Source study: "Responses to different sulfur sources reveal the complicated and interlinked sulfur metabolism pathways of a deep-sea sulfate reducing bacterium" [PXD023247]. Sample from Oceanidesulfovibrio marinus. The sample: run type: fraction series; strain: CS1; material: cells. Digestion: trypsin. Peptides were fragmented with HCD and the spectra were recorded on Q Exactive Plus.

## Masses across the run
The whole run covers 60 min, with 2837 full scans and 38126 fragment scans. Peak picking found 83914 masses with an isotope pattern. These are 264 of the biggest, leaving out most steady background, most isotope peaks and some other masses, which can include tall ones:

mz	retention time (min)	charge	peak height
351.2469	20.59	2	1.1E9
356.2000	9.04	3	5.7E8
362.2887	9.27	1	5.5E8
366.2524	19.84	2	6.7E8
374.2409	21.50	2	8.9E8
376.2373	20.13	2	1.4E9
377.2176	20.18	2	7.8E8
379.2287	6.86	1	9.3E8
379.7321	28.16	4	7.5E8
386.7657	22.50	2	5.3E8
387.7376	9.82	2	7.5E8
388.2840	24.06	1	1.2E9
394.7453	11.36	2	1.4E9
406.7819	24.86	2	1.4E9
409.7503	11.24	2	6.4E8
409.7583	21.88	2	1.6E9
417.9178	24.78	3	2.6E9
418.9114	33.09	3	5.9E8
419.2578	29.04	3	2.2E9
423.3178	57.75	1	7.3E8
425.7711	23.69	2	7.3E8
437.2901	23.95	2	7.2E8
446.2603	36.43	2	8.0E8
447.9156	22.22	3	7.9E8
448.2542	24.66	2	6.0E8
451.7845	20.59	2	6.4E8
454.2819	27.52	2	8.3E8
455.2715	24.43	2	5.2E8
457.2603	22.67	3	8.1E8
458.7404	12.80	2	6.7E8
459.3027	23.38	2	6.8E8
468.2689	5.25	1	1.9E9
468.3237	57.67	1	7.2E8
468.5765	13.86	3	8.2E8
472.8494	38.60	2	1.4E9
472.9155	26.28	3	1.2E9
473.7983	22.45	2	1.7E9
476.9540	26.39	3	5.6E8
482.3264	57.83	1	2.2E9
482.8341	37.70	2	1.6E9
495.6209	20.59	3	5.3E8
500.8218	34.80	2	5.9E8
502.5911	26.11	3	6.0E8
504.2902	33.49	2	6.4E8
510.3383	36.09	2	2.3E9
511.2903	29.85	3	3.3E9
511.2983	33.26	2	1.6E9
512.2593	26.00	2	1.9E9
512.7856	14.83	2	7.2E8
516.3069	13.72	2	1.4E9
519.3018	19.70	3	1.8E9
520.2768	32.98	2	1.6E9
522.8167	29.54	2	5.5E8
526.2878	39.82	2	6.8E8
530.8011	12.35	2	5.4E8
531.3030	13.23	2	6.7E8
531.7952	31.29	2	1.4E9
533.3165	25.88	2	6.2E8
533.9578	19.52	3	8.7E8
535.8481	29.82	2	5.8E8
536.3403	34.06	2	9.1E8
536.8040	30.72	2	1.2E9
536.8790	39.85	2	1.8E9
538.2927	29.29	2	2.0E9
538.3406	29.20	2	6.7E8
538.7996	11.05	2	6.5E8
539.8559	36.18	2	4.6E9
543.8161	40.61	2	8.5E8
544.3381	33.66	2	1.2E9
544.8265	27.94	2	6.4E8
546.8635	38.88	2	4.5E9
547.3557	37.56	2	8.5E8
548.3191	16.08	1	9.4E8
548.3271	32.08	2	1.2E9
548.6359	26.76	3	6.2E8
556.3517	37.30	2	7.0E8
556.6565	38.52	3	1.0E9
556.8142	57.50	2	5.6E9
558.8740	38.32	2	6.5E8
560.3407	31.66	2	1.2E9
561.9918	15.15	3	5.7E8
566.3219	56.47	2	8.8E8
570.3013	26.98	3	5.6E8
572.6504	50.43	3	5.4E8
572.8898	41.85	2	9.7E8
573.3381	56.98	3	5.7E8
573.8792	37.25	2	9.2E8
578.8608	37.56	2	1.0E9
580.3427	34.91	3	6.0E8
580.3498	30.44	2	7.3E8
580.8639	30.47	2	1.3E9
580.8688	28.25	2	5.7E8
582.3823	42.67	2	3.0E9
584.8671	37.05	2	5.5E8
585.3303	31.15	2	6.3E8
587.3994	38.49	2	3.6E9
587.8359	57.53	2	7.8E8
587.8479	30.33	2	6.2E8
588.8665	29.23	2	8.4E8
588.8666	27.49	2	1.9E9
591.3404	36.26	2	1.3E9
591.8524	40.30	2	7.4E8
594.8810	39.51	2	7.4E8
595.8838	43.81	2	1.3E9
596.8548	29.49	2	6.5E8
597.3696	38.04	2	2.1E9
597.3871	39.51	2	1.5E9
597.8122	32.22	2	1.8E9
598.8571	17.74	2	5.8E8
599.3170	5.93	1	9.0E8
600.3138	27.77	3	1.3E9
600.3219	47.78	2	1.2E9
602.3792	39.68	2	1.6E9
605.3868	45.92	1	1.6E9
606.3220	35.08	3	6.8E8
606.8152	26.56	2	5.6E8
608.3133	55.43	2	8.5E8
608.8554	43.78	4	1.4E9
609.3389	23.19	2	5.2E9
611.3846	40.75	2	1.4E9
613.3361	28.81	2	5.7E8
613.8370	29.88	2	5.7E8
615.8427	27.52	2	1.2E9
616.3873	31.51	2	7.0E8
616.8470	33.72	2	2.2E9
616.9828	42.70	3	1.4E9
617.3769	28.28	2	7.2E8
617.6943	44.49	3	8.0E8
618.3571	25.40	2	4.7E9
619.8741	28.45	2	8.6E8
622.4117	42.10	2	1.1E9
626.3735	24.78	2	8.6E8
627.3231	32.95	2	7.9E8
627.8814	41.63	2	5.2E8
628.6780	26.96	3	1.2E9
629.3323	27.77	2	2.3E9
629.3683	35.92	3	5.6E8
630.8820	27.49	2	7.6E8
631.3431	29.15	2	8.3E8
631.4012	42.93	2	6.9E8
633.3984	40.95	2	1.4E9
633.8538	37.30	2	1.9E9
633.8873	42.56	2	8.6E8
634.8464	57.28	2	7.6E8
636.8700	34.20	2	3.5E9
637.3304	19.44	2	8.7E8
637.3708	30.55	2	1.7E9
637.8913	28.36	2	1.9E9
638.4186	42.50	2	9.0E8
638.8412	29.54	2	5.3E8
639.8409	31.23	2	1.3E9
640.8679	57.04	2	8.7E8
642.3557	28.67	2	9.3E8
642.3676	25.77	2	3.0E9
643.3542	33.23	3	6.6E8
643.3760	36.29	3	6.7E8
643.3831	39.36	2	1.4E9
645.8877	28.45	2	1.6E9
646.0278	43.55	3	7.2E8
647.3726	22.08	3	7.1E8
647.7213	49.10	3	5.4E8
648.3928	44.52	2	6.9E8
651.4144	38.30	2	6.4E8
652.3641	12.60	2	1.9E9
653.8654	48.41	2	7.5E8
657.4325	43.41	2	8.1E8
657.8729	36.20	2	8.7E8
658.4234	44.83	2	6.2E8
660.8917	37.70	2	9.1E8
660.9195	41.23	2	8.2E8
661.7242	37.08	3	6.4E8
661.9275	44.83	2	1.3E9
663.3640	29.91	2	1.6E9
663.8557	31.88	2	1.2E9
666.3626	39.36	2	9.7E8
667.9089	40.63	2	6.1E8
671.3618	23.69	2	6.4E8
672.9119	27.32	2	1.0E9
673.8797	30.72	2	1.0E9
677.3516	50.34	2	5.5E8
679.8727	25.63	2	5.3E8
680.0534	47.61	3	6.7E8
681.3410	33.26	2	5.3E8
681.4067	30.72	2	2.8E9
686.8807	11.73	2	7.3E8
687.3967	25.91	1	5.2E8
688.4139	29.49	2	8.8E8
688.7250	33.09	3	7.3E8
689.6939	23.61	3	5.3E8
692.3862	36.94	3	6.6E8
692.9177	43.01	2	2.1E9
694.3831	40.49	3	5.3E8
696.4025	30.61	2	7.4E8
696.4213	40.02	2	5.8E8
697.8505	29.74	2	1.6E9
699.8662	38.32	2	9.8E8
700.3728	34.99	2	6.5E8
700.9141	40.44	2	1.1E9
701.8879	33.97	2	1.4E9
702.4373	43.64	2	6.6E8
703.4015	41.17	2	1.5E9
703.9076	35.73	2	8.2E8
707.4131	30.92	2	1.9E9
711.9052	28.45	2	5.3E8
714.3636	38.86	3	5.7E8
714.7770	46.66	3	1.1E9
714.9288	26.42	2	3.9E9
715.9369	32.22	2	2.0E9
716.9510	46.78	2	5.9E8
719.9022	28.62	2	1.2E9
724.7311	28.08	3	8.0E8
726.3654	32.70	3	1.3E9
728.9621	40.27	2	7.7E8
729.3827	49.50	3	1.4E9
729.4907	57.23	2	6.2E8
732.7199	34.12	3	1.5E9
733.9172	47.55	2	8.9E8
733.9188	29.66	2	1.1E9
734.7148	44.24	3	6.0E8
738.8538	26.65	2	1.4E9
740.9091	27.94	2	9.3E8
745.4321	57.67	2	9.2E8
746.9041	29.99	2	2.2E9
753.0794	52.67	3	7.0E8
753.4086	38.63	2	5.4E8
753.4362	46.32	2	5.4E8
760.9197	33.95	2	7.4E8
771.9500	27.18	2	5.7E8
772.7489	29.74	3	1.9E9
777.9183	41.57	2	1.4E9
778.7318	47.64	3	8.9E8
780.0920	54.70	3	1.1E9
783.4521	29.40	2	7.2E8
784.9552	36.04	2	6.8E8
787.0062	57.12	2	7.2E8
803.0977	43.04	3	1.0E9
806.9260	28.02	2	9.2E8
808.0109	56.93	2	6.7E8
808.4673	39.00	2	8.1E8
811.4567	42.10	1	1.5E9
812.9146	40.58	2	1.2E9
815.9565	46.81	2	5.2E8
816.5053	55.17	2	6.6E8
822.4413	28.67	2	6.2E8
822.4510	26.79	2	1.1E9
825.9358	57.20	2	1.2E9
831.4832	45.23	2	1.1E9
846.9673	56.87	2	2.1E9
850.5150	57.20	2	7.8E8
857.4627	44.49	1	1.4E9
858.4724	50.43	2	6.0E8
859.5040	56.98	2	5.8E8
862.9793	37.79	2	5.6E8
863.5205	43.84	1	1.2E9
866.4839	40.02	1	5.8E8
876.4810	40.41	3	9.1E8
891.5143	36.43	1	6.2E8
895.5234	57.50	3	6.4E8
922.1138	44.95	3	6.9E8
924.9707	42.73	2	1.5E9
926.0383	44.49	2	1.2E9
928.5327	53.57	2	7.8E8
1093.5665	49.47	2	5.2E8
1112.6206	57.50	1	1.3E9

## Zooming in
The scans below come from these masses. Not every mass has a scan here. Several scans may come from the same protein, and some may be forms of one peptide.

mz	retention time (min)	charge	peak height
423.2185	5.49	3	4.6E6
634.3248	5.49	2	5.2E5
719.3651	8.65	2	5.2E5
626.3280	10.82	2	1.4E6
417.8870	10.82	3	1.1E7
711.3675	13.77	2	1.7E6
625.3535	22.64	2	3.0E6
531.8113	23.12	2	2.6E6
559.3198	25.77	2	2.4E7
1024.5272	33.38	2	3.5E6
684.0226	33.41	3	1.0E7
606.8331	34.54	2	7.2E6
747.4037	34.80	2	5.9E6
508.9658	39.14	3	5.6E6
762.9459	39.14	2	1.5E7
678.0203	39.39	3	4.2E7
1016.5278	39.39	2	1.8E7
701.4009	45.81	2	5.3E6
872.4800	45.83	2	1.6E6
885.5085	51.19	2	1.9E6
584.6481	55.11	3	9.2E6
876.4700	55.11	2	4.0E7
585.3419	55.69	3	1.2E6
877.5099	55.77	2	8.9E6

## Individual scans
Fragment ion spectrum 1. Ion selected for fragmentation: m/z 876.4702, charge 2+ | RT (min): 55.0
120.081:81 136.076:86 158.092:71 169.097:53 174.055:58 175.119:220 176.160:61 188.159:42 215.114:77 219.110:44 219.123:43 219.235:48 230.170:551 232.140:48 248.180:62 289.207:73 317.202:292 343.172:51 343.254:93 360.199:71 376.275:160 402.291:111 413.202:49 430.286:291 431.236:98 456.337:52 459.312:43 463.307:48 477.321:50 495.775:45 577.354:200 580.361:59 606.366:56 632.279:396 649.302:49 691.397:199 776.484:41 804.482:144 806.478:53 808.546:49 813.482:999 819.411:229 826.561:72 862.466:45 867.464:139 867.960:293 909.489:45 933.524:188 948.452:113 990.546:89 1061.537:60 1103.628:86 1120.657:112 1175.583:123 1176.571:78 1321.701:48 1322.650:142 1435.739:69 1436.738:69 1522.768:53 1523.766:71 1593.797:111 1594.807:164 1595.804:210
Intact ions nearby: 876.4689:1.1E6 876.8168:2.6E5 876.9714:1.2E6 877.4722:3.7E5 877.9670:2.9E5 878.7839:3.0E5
Ion assignments: immonium F at 120.081 | y1-NH3+ at 158.092 | y1+ at 175.119 | y2-NH3+ at 215.114 | whole tag at 230.170 | y2+ at 232.140 | a1+ at 289.207 | b1+ at 317.202 | y4-NH3+ at 343.172 | y4+ at 360.199 | a2+ at 402.291 | b2+ at 430.286 | y5+ at 431.236 | b3+ at 577.354 | y6-NH3+ at 632.279 | y6+ at 649.302 | b4+ at 691.397 | a5+ at 776.484 | b5+ at 804.482 | y8+ at 819.411 | parent-H2O++ at 867.464 | parent-NH3++ at 867.960 | b6+ at 933.524 | y9+ at 948.452 | b7+ at 990.546 | y10+ at 1061.537 | b8+ at 1103.628 | y11+ at 1175.583 | b9+ at 1321.701 | y12+ at 1322.650 | y13+ at 1435.739 | y13+ isotope at 1436.738
Sequences that fit:
  (+229.16)-SLFNLEGLW(+31.99)AGAGR (prob. 90%)

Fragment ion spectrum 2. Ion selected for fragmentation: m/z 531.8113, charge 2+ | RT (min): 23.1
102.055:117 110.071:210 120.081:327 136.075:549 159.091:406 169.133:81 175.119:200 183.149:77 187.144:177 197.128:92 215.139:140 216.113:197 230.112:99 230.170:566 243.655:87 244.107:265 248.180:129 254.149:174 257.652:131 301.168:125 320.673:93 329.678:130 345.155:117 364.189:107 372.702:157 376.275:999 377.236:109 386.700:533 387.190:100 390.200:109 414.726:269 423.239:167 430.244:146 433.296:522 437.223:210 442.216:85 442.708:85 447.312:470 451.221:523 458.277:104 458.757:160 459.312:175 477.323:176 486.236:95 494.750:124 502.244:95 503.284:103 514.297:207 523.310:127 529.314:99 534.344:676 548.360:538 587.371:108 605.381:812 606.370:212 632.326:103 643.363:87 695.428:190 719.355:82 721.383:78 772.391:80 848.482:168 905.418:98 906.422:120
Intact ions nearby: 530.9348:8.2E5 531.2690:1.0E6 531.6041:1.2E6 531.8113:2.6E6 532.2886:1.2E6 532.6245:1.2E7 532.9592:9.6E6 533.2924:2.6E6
Ion assignments: immonium W at 159.091 | a2+ at 187.144 | b2-H2O+ at 197.128 | b2+ at 215.139 | internal ATG at 230.112 | whole tag at 230.170 | b3-H2O+ at 254.149 | internal TGW at 345.155 | y1+ at 376.275 | y2+ at 433.296 | y3+ at 534.344 | y4-H2O+ at 587.371 | y4+ at 605.381 | y6+ at 848.482
Sequences that fit:
  LTGWATGK(+229.16) (prob. 99%)

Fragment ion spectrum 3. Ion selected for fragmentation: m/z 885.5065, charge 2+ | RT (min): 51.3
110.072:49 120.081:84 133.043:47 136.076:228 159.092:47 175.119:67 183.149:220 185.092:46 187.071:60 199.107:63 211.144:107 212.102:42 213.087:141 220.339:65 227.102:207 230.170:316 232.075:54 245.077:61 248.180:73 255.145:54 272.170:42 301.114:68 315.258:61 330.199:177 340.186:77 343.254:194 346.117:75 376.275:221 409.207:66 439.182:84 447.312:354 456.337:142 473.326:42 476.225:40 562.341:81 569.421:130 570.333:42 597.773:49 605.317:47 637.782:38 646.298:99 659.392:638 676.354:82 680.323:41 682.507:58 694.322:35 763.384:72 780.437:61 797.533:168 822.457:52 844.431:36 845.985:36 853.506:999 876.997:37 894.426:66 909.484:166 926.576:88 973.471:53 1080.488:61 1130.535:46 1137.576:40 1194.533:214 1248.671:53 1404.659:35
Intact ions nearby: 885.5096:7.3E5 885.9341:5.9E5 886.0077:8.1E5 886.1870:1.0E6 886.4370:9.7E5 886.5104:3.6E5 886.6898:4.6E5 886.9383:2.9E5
Ion assignments: y1+ at 175.119 | whole tag at 230.170 | y2-NH3+ at 255.145 | y2+ at 272.170 | a1+ at 315.258 | b1+ at 343.254 | b2+ at 456.337 | b3+ at 569.421 | b4+ at 682.507 | y8-CH4SO+ at 780.437 | b5+ at 797.533 | y8+ at 844.431 | parent-CH4SO++ at 853.506 | parent-NH3++ at 876.997 | b6+ at 926.576 | y9+ at 973.471
Sequences that fit:
  (+229.16)-LLLLDEPSM(+15.99)GLAPR (prob. 99%)
Further peaks fit a co-eluting peptide: (+229.16)-EM(+15.99)VASMGENPIIFAC(+57.02)ANPDPEISYPDAK(+229.16), 4+, precursor 885.94. Ions: y1+ at 376.275 | y2+ at 447.312 | y3+ at 562.341 | b3+ at 605.317 | y4+ at 659.392 | b4+ at 676.354 | b5+ at 763.384 | y5+ at 822.457 | b6+ at 894.426 | y6+ at 909.484 | b8+ at 1080.488 | b9+ at 1194.533 | y9+ at 1248.671 | b11+ at 1404.659

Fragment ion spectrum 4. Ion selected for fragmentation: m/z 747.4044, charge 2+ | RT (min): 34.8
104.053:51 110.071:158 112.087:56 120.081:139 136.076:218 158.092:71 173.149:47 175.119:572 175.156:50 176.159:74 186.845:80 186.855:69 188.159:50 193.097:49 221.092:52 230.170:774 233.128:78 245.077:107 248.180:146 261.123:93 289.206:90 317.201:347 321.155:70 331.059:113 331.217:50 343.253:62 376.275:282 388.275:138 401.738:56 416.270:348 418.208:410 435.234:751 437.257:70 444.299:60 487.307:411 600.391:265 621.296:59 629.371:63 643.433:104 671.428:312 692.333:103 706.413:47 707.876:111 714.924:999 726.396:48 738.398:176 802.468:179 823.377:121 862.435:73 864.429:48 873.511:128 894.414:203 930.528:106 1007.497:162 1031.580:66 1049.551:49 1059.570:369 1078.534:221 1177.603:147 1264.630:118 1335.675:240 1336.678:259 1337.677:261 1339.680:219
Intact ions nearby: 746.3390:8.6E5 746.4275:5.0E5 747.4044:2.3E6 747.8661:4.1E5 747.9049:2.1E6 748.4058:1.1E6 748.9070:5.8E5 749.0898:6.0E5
Ion assignments: immonium M at 104.053 | immonium R-NH3 at 112.087 | immonium Y at 136.076 | y1-NH3+ at 158.092 | y1+ at 175.119 | whole tag at 230.170 | internal PY-CO at 233.128 | internal PY at 261.123 | a1+ at 289.206 | b1+ at 317.201 | y2-NH3+ at 321.155 | a2+ at 388.275 | b2+ at 416.270 | y3-NH3+ at 418.208 | y3+ at 435.234 | b3+ at 487.307 | b4+ at 600.391 | y5+ at 621.296 | a5+ at 643.433 | b5+ at 671.428 | y6+ at 692.333 | parent-H2O++ at 738.398 | b6+ at 802.468 | y7+ at 823.377 | b7+ at 873.511 | y8+ at 894.414 | b8+ at 930.528 | y9+ at 1007.497 | a9+ at 1031.580 | b9+ at 1059.570 | y10+ at 1078.534 | y11+ at 1177.603
Sequences that fit:
  (+229.16)-SVALAMAGEPYR (prob. 99%)

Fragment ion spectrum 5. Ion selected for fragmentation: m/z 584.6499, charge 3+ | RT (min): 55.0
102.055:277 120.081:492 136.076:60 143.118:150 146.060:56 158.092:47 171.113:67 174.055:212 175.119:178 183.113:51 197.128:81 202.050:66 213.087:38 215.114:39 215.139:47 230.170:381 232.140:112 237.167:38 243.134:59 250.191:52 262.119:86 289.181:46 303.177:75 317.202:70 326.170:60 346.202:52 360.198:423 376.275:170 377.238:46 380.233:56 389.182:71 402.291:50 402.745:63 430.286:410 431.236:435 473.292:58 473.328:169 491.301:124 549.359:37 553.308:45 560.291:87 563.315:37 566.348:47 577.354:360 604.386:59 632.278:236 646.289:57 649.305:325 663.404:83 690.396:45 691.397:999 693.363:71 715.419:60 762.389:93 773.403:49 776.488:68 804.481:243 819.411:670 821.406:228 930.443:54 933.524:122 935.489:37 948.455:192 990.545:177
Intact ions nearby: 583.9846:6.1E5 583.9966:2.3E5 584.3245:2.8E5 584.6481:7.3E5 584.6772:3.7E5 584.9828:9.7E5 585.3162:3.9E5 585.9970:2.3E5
The same neutral mass as scan 1, at another charge and at about the same time. Recurring here: that scan's b7+, y1+, y2+, y4+, y5+, y6+, y8+ and y9+.
Ion assignments: immonium E at 102.055 | immonium F at 120.081 | internal GL-CO at 143.118 | y1-NH3+ at 158.092 | internal GL at 171.113 | y1+ at 175.119 | y2-NH3+ at 215.114 | internal LE-CO at 215.139 | whole tag at 230.170 | y2+ at 232.140 | internal LE at 243.134 | internal FN at 262.119 | y3+ at 303.177 | b1+ at 317.202 | y4+ at 360.198 | internal GLW(+31.99) at 389.182 | a2+ at 402.291 | b2+ at 430.286 | y5+ at 431.236 | a3+ at 549.359 | b3+ at 577.354 | y6-NH3+ at 632.278 | y6+ at 649.305 | a4+ at 663.404 | b4+ at 691.397 | y7+ at 762.389 | a5+ at 776.488 | b5+ at 804.481 | y8+ at 819.411 | y9-H2O+ at 930.443 | b6+ at 933.524 | y9+ at 948.455 | b7+ at 990.545
Sequences that fit:
  (+229.16)-SLFNLEGLW(+31.99)AGAGR (prob. 90%)

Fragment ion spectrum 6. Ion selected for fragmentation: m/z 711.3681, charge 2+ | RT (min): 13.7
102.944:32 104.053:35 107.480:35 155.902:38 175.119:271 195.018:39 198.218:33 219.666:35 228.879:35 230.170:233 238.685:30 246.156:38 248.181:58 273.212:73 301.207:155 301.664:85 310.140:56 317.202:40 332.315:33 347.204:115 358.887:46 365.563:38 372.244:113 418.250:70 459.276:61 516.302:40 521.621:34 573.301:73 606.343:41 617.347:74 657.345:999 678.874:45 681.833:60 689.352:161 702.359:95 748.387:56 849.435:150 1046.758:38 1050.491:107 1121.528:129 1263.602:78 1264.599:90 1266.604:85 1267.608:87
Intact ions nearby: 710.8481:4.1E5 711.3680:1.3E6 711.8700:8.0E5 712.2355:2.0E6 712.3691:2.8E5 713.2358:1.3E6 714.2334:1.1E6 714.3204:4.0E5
Ion assignments: immonium M at 104.053 | y1+ at 175.119 | whole tag at 230.170 | y2+ at 246.156 | a1+ at 273.212 | b1+ at 301.207 | y3+ at 347.204 | b2+ at 372.244 | b3+ at 459.276 | b4+ at 516.302 | y5+ at 573.301 | b5+ at 617.347 | parent-H2O++ at 702.359 | b6+ at 748.387 | b7+ at 849.435 | y10+ at 1050.491 | y11+ at 1121.528
Sequences that fit:
  (+229.16)-AASGTMTPETAR (prob. 99%)

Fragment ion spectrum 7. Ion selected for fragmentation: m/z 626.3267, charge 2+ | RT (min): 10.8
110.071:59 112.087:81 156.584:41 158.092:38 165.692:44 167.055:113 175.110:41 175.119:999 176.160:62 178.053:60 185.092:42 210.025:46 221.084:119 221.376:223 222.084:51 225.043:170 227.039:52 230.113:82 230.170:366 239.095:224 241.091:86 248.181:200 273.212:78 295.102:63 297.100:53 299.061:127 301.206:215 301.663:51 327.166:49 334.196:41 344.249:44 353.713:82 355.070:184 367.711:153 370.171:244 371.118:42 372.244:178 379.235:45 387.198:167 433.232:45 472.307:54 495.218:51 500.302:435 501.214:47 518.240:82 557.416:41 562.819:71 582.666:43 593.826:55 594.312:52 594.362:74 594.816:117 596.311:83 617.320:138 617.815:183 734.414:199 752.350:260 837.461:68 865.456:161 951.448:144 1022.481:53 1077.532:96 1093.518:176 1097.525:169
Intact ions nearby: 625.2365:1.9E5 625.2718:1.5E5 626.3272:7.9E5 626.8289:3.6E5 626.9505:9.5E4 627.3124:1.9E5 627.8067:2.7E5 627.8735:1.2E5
Ion assignments: immonium H at 110.071 | immonium R-NH3 at 112.087 | y1-NH3+ at 158.092 | y1+ at 175.119 | whole tag at 230.170 | a1+ at 273.212 | b1+ at 301.206 | a2+ at 344.249 | b5++ at 367.711 | y3-NH3+ at 370.171 | b2+ at 372.244 | y3+ at 387.198 | b6++ at 433.232 | a3+ at 472.307 | b3+ at 500.302 | y4-NH3+ at 501.214 | y4+ at 518.240 | parent-H2O++ at 617.320 | parent-NH3++ at 617.815 | b5+ at 734.414 | y6+ at 752.350 | a6+ at 837.461 | b6+ at 865.456 | y8+ at 951.448 | b8+ at 1077.532
Sequences that fit:
  (+229.16)-AAQPHMPDR (prob. 98%)

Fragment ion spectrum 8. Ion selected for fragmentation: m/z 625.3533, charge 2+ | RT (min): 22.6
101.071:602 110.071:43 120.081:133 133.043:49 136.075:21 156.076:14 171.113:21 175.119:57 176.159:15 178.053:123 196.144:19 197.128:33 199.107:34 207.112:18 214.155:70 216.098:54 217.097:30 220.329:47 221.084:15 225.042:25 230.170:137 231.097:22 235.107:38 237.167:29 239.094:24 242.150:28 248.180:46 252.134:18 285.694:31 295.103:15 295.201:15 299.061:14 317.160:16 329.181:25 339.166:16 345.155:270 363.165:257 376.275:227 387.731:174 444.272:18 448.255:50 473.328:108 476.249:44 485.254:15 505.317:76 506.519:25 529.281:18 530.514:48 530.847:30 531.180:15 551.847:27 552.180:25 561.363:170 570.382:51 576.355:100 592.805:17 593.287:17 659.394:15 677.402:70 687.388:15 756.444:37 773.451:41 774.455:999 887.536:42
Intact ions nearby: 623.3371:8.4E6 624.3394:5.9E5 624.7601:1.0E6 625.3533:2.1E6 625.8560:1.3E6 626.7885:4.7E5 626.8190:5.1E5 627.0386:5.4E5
Ion assignments: immonium Q at 101.071 | immonium F at 120.081 | internal PT-CO at 171.113 | internal PT at 199.107 | a2+ at 207.112 | internal QI-CO at 214.155 | internal SQ at 216.098 | b2-H2O+ at 217.097 | whole tag at 230.170 | b2+ at 235.107 | internal QI at 242.150 | internal SQI at 329.181 | b3-H2O+ at 345.155 | b3+ at 363.165 | y1+ at 376.275 | y5++ at 387.731 | y6++ at 444.272 | a4+ at 448.255 | b4+ at 476.249 | y2+ at 505.317 | y3+ at 576.355 | y4-H2O+ at 659.394 | y4+ at 677.402 | y5-H2O+ at 756.444 | y5+ at 774.455 | y6+ at 887.536
Sequences that fit:
  FSQIPTAEK(+229.16) (prob. 99%)

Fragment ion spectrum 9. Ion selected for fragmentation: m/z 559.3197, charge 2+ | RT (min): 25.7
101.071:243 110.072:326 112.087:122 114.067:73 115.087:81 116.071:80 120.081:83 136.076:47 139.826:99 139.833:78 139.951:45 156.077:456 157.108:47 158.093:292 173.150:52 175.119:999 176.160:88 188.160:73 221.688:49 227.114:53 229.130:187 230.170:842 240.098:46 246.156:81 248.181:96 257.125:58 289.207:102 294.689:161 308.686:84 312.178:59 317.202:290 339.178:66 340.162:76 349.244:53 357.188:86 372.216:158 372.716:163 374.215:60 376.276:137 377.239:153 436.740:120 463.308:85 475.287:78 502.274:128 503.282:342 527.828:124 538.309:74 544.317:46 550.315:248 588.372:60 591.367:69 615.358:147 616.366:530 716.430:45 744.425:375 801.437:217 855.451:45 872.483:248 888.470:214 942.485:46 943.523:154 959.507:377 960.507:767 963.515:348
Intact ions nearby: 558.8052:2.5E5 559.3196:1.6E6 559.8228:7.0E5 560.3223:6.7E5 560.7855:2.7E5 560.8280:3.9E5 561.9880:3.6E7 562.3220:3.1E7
Ion assignments: immonium Q at 101.071 | immonium R-NH3 at 112.087 | y1-H2O+ at 157.108 | y1-NH3+ at 158.093 | y1+ at 175.119 | y2-NH3+ at 229.130 | whole tag at 230.170 | y2+ at 246.156 | internal QQ at 257.125 | a1+ at 289.207 | b1+ at 317.202 | y3-NH3+ at 357.188 | y3+ at 374.215 | a2+ at 475.287 | y4+ at 502.274 | b2+ at 503.282 | parent-H2O++ at 550.315 | a3+ at 588.372 | y5+ at 615.358 | b3+ at 616.366 | a4+ at 716.430 | b4+ at 744.425 | y6+ at 801.437 | b5-NH3+ at 855.451 | b5+ at 872.483 | b6+ at 943.523
Sequences that fit:
  (+229.16)-SWLQQAR (prob. 99%)

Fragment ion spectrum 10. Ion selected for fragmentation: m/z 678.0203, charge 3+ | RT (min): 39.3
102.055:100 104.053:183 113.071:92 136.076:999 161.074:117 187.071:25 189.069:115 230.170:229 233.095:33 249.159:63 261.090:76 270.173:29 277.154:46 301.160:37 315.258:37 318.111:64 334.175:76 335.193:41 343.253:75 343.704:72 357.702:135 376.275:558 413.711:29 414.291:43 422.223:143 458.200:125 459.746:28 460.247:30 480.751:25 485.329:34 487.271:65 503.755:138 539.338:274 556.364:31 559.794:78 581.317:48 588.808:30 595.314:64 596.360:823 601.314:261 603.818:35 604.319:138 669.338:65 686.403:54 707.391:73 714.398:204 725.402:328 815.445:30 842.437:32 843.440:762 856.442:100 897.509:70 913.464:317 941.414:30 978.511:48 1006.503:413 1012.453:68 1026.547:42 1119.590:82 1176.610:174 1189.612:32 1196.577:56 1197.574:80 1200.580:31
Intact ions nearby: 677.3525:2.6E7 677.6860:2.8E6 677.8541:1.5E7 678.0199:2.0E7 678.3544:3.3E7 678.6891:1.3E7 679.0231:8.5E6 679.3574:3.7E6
Ion assignments: immonium E at 102.055 | immonium M at 104.053 | immonium Y at 136.076 | internal GM-CO at 161.074 | internal EG at 187.071 | internal GM at 189.069 | whole tag at 230.170 | internal ME-CO at 233.095 | internal YL-CO at 249.159 | internal ME at 261.090 | y2++ at 270.173 | internal YL at 277.154 | internal GME at 318.111 | internal YLG at 334.175 | y1+ at 376.275 | b2+ at 487.271 | y2+ at 539.338 | y8++ at 595.314 | y3+ at 596.360 | b3+ at 601.314 | a4+ at 686.403 | y4-H2O+ at 707.391 | b4+ at 714.398 | y4+ at 725.402 | a5+ at 815.445 | b5+ at 843.440 | y5+ at 856.442 | y6+ at 913.464 | a6+ at 978.511 | b6+ at 1006.503 | y7+ at 1026.547 | b7+ at 1119.590 | b8+ at 1176.610 | y8+ at 1189.612
Sequences that fit:
  (+229.16)-EQNIEYLGMEGYK(+229.16) (prob. 99%)

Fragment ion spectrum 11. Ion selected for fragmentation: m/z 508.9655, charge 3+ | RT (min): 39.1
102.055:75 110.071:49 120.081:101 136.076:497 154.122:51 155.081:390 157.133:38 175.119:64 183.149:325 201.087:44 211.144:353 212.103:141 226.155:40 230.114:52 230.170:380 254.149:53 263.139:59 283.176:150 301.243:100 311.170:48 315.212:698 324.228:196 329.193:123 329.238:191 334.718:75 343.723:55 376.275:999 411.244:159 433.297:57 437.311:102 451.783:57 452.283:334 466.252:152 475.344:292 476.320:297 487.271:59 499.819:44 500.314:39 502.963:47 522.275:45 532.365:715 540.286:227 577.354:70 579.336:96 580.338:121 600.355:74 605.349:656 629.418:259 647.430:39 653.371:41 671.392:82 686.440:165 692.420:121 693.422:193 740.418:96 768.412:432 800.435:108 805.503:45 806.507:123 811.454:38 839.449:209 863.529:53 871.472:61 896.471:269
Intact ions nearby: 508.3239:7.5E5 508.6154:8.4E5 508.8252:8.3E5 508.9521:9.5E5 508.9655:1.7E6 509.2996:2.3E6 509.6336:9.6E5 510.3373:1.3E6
Ion assignments: immonium E at 102.055 | immonium F at 120.081 | immonium Y at 136.076 | internal GP at 155.081 | internal GPG at 212.103 | whole tag at 230.170 | internal PGV at 254.149 | a1+ at 301.243 | internal GPGV at 311.170 | y4++ at 315.212 | b1+ at 329.238 | y5++ at 343.723 | y1+ at 376.275 | y2+ at 475.344 | parent-H2O+++ at 502.963 | y3+ at 532.365 | a3+ at 577.354 | b3+ at 605.349 | y4+ at 629.418 | y5+ at 686.440 | a4+ at 740.418 | b4+ at 768.412 | a5+ at 811.454 | b5+ at 839.449 | b6+ at 896.471
Sequences that fit:
  (+229.16)-VFEYAGPGVK(+229.16) (prob. 99%)

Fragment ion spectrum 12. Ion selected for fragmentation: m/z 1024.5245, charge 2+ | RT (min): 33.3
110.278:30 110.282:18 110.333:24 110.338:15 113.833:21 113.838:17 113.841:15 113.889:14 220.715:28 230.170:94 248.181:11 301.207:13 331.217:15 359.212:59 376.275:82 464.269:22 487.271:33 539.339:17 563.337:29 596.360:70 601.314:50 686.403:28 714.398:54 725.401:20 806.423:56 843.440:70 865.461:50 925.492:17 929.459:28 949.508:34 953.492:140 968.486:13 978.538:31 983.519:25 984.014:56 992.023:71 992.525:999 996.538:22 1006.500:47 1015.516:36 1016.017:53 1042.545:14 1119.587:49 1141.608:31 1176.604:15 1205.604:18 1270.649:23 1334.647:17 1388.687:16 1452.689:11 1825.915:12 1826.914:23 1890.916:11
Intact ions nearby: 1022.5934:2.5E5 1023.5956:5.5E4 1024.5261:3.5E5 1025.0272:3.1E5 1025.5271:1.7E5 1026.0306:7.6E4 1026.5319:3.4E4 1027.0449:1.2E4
Relative to scan 10, the neutral mass is about 16.00 Da heavier. Recurring here: scan 10's b5+, b6+, b7+, b8+, y1+, y2+, y3+ and y4+. Moved by the same mass: that scan's y6+ to 929.459, y7+ to 1042.545, y8+ to 1205.604.
Ion assignments: whole tag at 230.170 | a1+ at 331.217 | b1+ at 359.212 | y1+ at 376.275 | b2+ at 487.271 | y2+ at 539.339 | y3+ at 596.360 | b3+ at 601.314 | a4+ at 686.403 | b4+ at 714.398 | y4+ at 725.401 | b5+ at 843.440 | y6-CH4SO+ at 865.461 | y6+ at 929.459 | y7-CH4SO+ at 978.538 | parent-CH4SO++ at 992.525 | b6+ at 1006.500 | parent-H2O++ at 1015.516 | parent-NH3++ at 1016.017 | y7+ at 1042.545 | b7+ at 1119.587 | y8-CH4SO+ at 1141.608 | b8+ at 1176.604 | y8+ at 1205.604 | y9-CH4SO+ at 1270.649 | y9+ at 1334.647 | b10-CH4SO+ at 1388.687 | b10+ at 1452.689
Sequences that fit:
  (+229.16)-EQNIEYLGM(+15.99)EGYK(+229.16) (prob. 99%)

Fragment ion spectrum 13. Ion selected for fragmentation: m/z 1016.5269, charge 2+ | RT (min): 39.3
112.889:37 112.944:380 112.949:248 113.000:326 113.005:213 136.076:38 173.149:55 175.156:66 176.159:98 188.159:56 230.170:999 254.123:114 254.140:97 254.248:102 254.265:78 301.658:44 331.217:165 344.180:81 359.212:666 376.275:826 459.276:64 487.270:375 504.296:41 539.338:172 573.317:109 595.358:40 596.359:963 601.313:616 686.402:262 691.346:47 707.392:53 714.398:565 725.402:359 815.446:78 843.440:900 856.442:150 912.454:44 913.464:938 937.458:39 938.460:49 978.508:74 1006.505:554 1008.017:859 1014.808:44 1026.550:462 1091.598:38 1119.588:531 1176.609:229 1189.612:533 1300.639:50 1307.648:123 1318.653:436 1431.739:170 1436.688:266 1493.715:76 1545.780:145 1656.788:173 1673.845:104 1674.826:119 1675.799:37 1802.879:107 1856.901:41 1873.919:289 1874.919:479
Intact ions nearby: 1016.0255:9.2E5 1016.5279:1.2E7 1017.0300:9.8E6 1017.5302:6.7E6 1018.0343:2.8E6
Same neutral mass as scan 10, at another charge and at about the same time. Recurring here: scan 10's y1+, y2+, y3+, y4+, y5+, y6+, y7+ and y8+.
Ion assignments: immonium Y at 136.076 | whole tag at 230.170 | a1+ at 331.217 | b1+ at 359.212 | y1+ at 376.275 | a2+ at 459.276 | b2+ at 487.270 | y2+ at 539.338 | a3+ at 573.317 | y3+ at 596.359 | b3+ at 601.313 | a4+ at 686.402 | y4-H2O+ at 707.392 | b4+ at 714.398 | y4+ at 725.402 | a5+ at 815.446 | b5+ at 843.440 | y5+ at 856.442 | y6+ at 913.464 | a6+ at 978.508 | b6+ at 1006.505 | parent-NH3++ at 1008.017 | y7+ at 1026.550 | a7+ at 1091.598 | b7+ at 1119.588 | b8+ at 1176.609 | y8+ at 1189.612 | y9-H2O+ at 1300.639 | b9+ at 1307.648 | y9+ at 1318.653 | y10+ at 1431.739 | b10+ at 1436.688 | b11+ at 1493.715 | y11+ at 1545.780 | b12+ at 1656.788 | y12+ at 1673.845
Sequences that fit:
  (+229.16)-EQNIEYLGMEGYK(+229.16) (prob. 99%)

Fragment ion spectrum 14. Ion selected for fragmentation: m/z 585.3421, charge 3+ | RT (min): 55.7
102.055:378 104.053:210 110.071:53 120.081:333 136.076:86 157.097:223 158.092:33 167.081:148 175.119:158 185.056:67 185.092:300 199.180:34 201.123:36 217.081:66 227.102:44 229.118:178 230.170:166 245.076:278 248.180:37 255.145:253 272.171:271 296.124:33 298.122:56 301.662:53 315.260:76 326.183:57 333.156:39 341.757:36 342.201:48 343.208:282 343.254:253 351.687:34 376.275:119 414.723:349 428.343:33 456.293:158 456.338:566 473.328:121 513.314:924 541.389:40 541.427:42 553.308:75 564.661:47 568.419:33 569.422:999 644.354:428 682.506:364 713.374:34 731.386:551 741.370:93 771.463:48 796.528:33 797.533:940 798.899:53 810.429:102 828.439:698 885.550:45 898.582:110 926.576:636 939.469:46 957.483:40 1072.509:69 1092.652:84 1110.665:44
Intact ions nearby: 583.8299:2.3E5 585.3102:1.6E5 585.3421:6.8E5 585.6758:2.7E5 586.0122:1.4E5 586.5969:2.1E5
Relative to scan 3, this peptide measures about 15.99 Da lighter. The peaks in common include that scan's b1+, b2+, b3+, b4+, b5+, b6+, y1+ and y2+. Shifted by that mass: scan 3's y8+ to 828.439, y9+ to 957.483.
Ion assignments: immonium E at 102.055 | immonium M at 104.053 | internal PS-CO at 157.097 | y1-NH3+ at 158.092 | internal PS-H2O at 167.081 | y1+ at 175.119 | internal PS at 185.092 | internal LD-CO at 201.123 | internal DE-CO at 217.081 | internal EP at 227.102 | internal LD at 229.118 | whole tag at 230.170 | internal DE at 245.076 | y2-NH3+ at 255.145 | y2+ at 272.171 | a1+ at 315.260 | y3-NH3+ at 326.183 | internal LLD at 342.201 | y3+ at 343.208 | b1+ at 343.254 | y8++ at 414.723 | a2+ at 428.343 | y4+ at 456.293 | b2+ at 456.338 | y5+ at 513.314 | a3+ at 541.427 | b3+ at 569.422 | y6+ at 644.354 | b4+ at 682.506 | y7-H2O+ at 713.374 | y7+ at 731.386 | b5+ at 797.533 | y8-H2O+ at 810.429 | y8+ at 828.439 | a6+ at 898.582 | b6+ at 926.576 | y9-H2O+ at 939.469 | y9+ at 957.483 | y10+ at 1072.509 | b8-H2O+ at 1092.652 | b8+ at 1110.665
Sequences that fit:
  (+229.16)-LLLLDEPSMGLAPR (prob. 99%)

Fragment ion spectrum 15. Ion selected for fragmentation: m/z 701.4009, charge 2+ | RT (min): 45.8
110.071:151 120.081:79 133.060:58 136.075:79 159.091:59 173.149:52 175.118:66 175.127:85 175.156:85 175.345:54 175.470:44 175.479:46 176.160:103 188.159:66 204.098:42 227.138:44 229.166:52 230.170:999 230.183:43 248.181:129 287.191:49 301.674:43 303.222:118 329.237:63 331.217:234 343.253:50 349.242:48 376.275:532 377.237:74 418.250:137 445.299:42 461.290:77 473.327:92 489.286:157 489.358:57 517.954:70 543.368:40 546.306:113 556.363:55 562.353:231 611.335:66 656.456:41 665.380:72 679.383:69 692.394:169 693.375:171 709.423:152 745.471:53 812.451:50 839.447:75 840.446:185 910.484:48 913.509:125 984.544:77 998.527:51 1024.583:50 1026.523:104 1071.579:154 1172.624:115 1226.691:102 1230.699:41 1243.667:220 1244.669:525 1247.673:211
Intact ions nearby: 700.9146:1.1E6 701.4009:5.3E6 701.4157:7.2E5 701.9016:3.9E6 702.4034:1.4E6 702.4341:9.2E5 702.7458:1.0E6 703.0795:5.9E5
Ion assignments: immonium F at 120.081 | immonium W at 159.091 | whole tag at 230.170 | a1+ at 303.222 | b1+ at 331.217 | y1+ at 376.275 | b2+ at 418.250 | a3+ at 461.290 | b3+ at 489.286 | b4+ at 546.306 | y2+ at 562.353 | a5+ at 665.380 | parent-H2O++ at 692.394 | b5+ at 693.375 | y3+ at 709.423 | a6+ at 812.451 | b6+ at 840.446 | y5+ at 913.509 | y6+ at 984.544 | a7+ at 998.527 | b7+ at 1026.523 | y7+ at 1071.579
Sequences that fit:
  (+229.16)-TSAGFFWK(+229.16) (prob. 99%)

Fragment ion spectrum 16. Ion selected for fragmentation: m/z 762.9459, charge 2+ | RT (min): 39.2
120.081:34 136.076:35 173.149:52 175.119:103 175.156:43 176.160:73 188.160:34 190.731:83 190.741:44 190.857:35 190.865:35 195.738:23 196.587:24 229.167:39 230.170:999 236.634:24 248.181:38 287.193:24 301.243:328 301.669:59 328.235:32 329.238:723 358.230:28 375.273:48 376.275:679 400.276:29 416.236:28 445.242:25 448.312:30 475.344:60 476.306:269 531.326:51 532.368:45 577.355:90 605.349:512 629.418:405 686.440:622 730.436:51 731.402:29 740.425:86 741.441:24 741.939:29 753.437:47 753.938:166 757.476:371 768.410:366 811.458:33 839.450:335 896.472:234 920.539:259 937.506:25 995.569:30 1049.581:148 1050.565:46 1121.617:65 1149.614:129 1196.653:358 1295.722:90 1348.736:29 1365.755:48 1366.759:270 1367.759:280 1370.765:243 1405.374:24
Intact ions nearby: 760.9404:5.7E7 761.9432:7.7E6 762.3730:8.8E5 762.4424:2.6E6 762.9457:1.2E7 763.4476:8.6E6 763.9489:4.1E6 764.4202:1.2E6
Same neutral mass as scan 11, at another charge and at about the same time. Recurring here: scan 11's b4+, b5+, b6+, y1+, y2+, y3+, y4+ and y5+.
Ion assignments: immonium F at 120.081 | immonium Y at 136.076 | whole tag at 230.170 | a1+ at 301.243 | b1+ at 329.238 | y1+ at 376.275 | a2+ at 448.312 | y2+ at 475.344 | b2+ at 476.306 | y3+ at 532.368 | a3+ at 577.355 | b3+ at 605.349 | y4+ at 629.418 | y5+ at 686.440 | parent-H2O++ at 753.938 | y6+ at 757.476 | b4+ at 768.410 | a5+ at 811.458 | b5+ at 839.450 | b6+ at 896.472 | y7+ at 920.539 | y8+ at 1049.581 | a9+ at 1121.617 | b9+ at 1149.614 | y9+ at 1196.653
Sequences that fit:
  (+229.16)-VFEYAGPGVK(+229.16) (prob. 99%)

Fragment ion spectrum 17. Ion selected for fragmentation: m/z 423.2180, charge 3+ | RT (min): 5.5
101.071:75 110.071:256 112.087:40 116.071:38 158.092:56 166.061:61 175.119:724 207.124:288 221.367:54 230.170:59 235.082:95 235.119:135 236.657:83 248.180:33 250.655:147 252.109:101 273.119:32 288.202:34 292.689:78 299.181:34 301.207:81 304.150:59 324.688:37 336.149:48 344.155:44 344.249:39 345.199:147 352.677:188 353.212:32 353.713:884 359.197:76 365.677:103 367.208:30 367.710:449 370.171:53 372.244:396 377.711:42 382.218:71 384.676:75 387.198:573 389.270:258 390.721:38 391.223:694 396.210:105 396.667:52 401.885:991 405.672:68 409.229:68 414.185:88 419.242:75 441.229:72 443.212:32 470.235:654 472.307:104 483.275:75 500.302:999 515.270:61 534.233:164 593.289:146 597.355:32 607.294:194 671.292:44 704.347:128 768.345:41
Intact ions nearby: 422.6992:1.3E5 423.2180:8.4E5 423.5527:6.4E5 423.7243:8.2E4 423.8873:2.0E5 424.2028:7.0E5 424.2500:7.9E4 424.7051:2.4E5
Against scan 7, the neutral mass is about 15.99 Da heavier. The peaks in common include scan 7's b1+, b2+, b3+, b5++, y1+ and y3+. Shifted by that mass, divided by the ion's charge: that scan's b6++ to 441.229, y4+ to 534.233, y6+ to 768.345.
Ion assignments: immonium Q at 101.071 | immonium H at 110.071 | immonium R-NH3 at 112.087 | y1-NH3+ at 158.092 | y1+ at 175.119 | whole tag at 230.170 | y2-NH3+ at 273.119 | b1+ at 301.207 | y5-CH4SO++ at 304.150 | y5++ at 336.149 | a2+ at 344.249 | y6-CH4SO++ at 352.677 | b5-NH3++ at 359.197 | b5++ at 367.710 | y3-NH3+ at 370.171 | b2+ at 372.244 | y6++ at 384.676 | y3+ at 387.198 | parent-CH4SO+++ at 401.885 | b6++ at 441.229 | y4-CH4SO+ at 470.235 | a3+ at 472.307 | b3-NH3+ at 483.275 | b3+ at 500.302 | y4+ at 534.233 | b4+ at 597.355 | y5-CH4SO+ at 607.294 | y5+ at 671.292 | y6-CH4SO+ at 704.347 | y6+ at 768.345
Sequences that fit:
  (+229.16)-AAQPHM(+15.99)PDR (prob. 99%)

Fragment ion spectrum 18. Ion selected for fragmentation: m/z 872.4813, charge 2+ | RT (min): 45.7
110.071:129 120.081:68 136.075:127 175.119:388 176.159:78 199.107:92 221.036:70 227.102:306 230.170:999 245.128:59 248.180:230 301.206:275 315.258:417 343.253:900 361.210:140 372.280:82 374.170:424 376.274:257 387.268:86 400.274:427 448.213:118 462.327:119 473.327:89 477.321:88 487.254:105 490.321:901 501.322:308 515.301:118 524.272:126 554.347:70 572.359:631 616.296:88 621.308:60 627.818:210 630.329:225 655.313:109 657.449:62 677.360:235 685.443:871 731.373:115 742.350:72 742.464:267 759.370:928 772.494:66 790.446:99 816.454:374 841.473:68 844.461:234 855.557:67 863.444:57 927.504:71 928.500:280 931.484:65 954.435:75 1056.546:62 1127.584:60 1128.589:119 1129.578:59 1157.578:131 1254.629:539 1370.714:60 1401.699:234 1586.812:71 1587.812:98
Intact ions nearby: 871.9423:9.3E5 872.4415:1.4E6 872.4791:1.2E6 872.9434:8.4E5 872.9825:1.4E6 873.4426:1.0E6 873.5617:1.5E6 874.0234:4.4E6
Ion assignments: immonium F at 120.081 | y1+ at 175.119 | whole tag at 230.170 | a1+ at 315.258 | b1+ at 343.253 | y3+ at 387.268 | a2+ at 462.327 | b2+ at 490.321 | y12++ at 627.818 | y8+ at 816.454 | b6+ at 928.500 | y9+ at 931.484 | b9+ at 1129.578 | y11+ at 1157.578 | y12+ at 1254.629 | y13+ at 1401.699
Sequences that fit:
  (+229.16)-IFPPEDGSGVEVLR (prob. 99%)

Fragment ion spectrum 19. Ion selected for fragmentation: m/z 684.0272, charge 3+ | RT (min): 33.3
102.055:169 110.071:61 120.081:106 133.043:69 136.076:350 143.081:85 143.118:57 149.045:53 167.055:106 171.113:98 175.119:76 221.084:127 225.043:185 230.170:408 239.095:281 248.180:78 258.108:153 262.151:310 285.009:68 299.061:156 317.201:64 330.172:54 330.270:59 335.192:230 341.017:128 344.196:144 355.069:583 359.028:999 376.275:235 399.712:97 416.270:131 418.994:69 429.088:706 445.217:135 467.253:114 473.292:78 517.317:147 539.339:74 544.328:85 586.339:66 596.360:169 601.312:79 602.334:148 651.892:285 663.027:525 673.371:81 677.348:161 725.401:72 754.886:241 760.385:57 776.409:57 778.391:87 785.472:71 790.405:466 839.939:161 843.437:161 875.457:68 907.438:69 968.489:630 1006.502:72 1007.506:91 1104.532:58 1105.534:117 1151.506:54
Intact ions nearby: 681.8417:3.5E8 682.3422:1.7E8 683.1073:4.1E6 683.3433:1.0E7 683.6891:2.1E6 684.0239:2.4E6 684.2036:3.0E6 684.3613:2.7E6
Ion assignments: immonium E at 102.055 | immonium Y at 136.076 | whole tag at 230.170 | y1+ at 376.275 | y2+ at 539.339 | y3+ at 596.360 | b3+ at 601.312 | parent-H2O+++ at 677.348 | y4+ at 725.401 | b5+ at 843.437 | b6+ at 1006.502 | b6+ isotope at 1007.506
Sequences that fit:
  (+229.16)-EQNIEYLGM(+15.99)EGYK(+229.16) as its M+2 isotope (prob. 60%)

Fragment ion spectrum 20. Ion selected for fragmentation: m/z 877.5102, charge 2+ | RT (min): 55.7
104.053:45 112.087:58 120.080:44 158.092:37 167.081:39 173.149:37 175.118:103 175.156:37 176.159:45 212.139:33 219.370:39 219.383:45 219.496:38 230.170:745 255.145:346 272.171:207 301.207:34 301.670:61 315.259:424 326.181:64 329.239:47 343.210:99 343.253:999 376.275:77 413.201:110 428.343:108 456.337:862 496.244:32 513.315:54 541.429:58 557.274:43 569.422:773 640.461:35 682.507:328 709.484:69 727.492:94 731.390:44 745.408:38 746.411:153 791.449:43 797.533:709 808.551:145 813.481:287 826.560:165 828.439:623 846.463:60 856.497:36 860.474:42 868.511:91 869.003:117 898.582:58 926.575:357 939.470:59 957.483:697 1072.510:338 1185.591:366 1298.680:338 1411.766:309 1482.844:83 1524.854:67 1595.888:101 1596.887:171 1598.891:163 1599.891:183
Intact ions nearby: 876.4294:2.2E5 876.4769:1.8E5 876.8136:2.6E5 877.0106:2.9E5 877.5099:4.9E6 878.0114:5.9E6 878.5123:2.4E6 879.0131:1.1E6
Same neutral mass as scan 14, in a different charge state and at about the same time. Recurring here: scan 14's y1+, y2+, y3+, y5+, y7+, y8+, y9+ and y10+.
Ion assignments: immonium M at 104.053 | immonium R-NH3 at 112.087 | y1-NH3+ at 158.092 | y1+ at 175.118 | whole tag at 230.170 | y2-NH3+ at 255.145 | y2+ at 272.171 | a1+ at 315.259 | y3-NH3+ at 326.181 | y3+ at 343.210 | b1+ at 343.253 | a2+ at 428.343 | b2+ at 456.337 | y5+ at 513.315 | a3+ at 541.429 | internal PSMGLA at 557.274 | b3+ at 569.422 | b4+ at 682.507 | y7+ at 731.390 | b5+ at 797.533 | y8+ at 828.439 | parent-H2O++ at 868.511 | parent-NH3++ at 869.003 | a6+ at 898.582 | b6+ at 926.575 | y9-H2O+ at 939.470 | y9+ at 957.483 | y10+ at 1072.510 | y11+ at 1185.591 | y12+ at 1298.680 | y13+ at 1411.766 | b12+ at 1482.844
Sequences that fit:
  (+229.16)-LLLLDEPSMGLAPR (prob. 99%)

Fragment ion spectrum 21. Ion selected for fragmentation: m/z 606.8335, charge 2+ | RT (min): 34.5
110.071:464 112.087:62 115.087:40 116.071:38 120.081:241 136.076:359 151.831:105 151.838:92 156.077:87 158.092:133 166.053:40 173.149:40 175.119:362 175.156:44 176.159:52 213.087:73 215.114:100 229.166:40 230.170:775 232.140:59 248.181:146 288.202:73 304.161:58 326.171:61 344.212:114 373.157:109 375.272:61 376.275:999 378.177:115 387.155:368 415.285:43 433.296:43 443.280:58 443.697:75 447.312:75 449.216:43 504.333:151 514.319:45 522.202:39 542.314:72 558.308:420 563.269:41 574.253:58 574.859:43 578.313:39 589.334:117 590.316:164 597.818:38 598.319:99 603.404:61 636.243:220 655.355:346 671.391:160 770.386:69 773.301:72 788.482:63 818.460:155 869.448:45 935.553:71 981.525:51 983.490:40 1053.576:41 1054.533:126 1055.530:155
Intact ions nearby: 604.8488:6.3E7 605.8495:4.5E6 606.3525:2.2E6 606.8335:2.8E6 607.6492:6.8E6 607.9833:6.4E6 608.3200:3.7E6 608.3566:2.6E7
Ion assignments: immonium R-NH3 at 112.087 | immonium F at 120.081 | immonium Y at 136.076 | y1-NH3+ at 158.092 | y1+ at 175.119 | y2-NH3+ at 215.114 | whole tag at 230.170 | y2+ at 232.140 | b1+ at 344.212 | y3-NH3+ at 378.177 | a2+ at 415.285 | b2+ at 443.280 | b3+ at 558.308 | parent-NH3++ at 598.319 | y5+ at 655.355 | b4+ at 671.391 | y6+ at 770.386 | b5+ at 818.460 | y7+ at 869.448 | b6+ at 981.525
Sequences that fit:
  (+229.16)-NVDIFYGR (prob. 99%)

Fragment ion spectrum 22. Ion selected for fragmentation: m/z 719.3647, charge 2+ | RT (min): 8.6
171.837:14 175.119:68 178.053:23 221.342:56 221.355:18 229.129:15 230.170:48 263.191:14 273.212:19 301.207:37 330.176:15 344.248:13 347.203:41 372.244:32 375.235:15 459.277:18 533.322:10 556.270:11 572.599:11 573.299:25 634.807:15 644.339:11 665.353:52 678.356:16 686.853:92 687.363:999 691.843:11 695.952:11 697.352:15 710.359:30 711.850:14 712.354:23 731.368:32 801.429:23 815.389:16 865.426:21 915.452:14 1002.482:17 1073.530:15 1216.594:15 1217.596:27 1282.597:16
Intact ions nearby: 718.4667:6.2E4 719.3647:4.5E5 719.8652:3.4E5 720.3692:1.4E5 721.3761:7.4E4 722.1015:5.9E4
Compared with scan 6, the neutral mass is about 15.99 Da heavier. The peaks in common include scan 6's b1+, b2+, b3+, y1+, y3+ and y5+. Shifted by that mass: scan 6's b7+ to 865.426.
Ion assignments: y1+ at 175.119 | y2-NH3+ at 229.129 | whole tag at 230.170 | a1+ at 273.212 | b1+ at 301.207 | y3-NH3+ at 330.176 | a2+ at 344.248 | y3+ at 347.203 | b2+ at 372.244 | b3+ at 459.277 | y5-NH3+ at 556.270 | y5+ at 573.299 | parent-CH4SO++ at 687.363 | parent-H2O++ at 710.359 | b7-CH4SO+ at 801.429 | b7+ at 865.426 | y9-CH4SO+ at 915.452 | y10-CH4SO+ at 1002.482
Sequences that fit:
  (+229.16)-AASGTM(+15.99)TPETAR (prob. 99%)

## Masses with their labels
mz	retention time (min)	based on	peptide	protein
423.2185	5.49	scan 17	(+229.16)-AAQPHM(+15.99)PDR	Aconitate hydratase A (A0ABX6NHU3)
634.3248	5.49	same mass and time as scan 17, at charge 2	(+229.16)-AAQPHM(+15.99)PDR	Aconitate hydratase A (A0ABX6NHU3)
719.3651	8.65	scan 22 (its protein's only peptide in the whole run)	(+229.16)-AASGTM(+15.99)TPETAR	DUF4129 domain-containing protein (A0ABX6NB27) (rests on one peptide)
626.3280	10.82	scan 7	(+229.16)-AAQPHMPDR	Aconitate hydratase A (A0ABX6NHU3)
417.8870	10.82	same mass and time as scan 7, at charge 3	(+229.16)-AAQPHMPDR	Aconitate hydratase A (A0ABX6NHU3)
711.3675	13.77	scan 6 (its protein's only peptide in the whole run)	(+229.16)-AASGTMTPETAR	DUF4129 domain-containing protein (A0ABX6NB27) (rests on one peptide)
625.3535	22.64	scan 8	FSQIPTAEK(+229.16)	rsfS
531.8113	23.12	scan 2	LTGWATGK(+229.16)	Aconitate hydratase A (A0ABX6NHU3)
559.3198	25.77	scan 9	(+229.16)-SWLQQAR	Permease (A0ABX6ND19)
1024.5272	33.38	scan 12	(+229.16)-EQNIEYLGM(+15.99)EGYK(+229.16)	rsfS
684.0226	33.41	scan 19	(+229.16)-EQNIEYLGM(+15.99)EGYK(+229.16) as its M+2 isotope (uncertain)	rsfS, if the peptide is right
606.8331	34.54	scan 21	(+229.16)-NVDIFYGR	livF
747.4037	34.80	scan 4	(+229.16)-SVALAMAGEPYR	Aconitate hydratase A (A0ABX6NHU3)
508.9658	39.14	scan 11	(+229.16)-VFEYAGPGVK(+229.16)	Aconitate hydratase A (A0ABX6NHU3)
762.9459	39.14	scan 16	(+229.16)-VFEYAGPGVK(+229.16)	Aconitate hydratase A (A0ABX6NHU3)
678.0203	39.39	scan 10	(+229.16)-EQNIEYLGMEGYK(+229.16)	rsfS
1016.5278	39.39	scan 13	(+229.16)-EQNIEYLGMEGYK(+229.16)	rsfS
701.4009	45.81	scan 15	(+229.16)-TSAGFFWK(+229.16)	Permease (A0ABX6ND19)
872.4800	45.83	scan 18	(+229.16)-IFPPEDGSGVEVLR	Aconitate hydratase A (A0ABX6NHU3)
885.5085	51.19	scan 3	(+229.16)-LLLLDEPSM(+15.99)GLAPR	livF
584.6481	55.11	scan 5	(+229.16)-SLFNLEGLW(+31.99)AGAGR	rsfS
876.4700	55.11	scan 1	(+229.16)-SLFNLEGLW(+31.99)AGAGR	rsfS
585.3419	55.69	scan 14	(+229.16)-LLLLDEPSMGLAPR	livF
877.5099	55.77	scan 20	(+229.16)-LLLLDEPSMGLAPR	livF

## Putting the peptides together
- Scans 1, 5, 8, 10, 12 and 13: 3 peptides of Ribosomal silencing factor RsfS (rsfS, A0A6P1ZH61). These scans cover residues 8-16, 71-83 and 106-119 of its 141 residues. Scan 19 may belong here too.
- Scans 2, 4, 7, 11, 16, 17 and 18: 5 peptides of Aconitate hydratase A (E8L03_09675, A0ABX6NHU3). These scans cover residues 141-152, 167-174, 193-202, 271-279 and 438-451 of its 649 residues.
- Scans 3, 14, 20 and 21: 2 peptides of ABC transporter ATP-binding protein (livF, A0A6P1ZLG7). These scans cover residues 11-18 and 160-173 of its 246 residues.
- Scans 9 and 15: 2 peptides of Permease (E8L03_05935, A0ABX6ND19). These scans cover residues 16-23 and 145-151 of its 405 residues.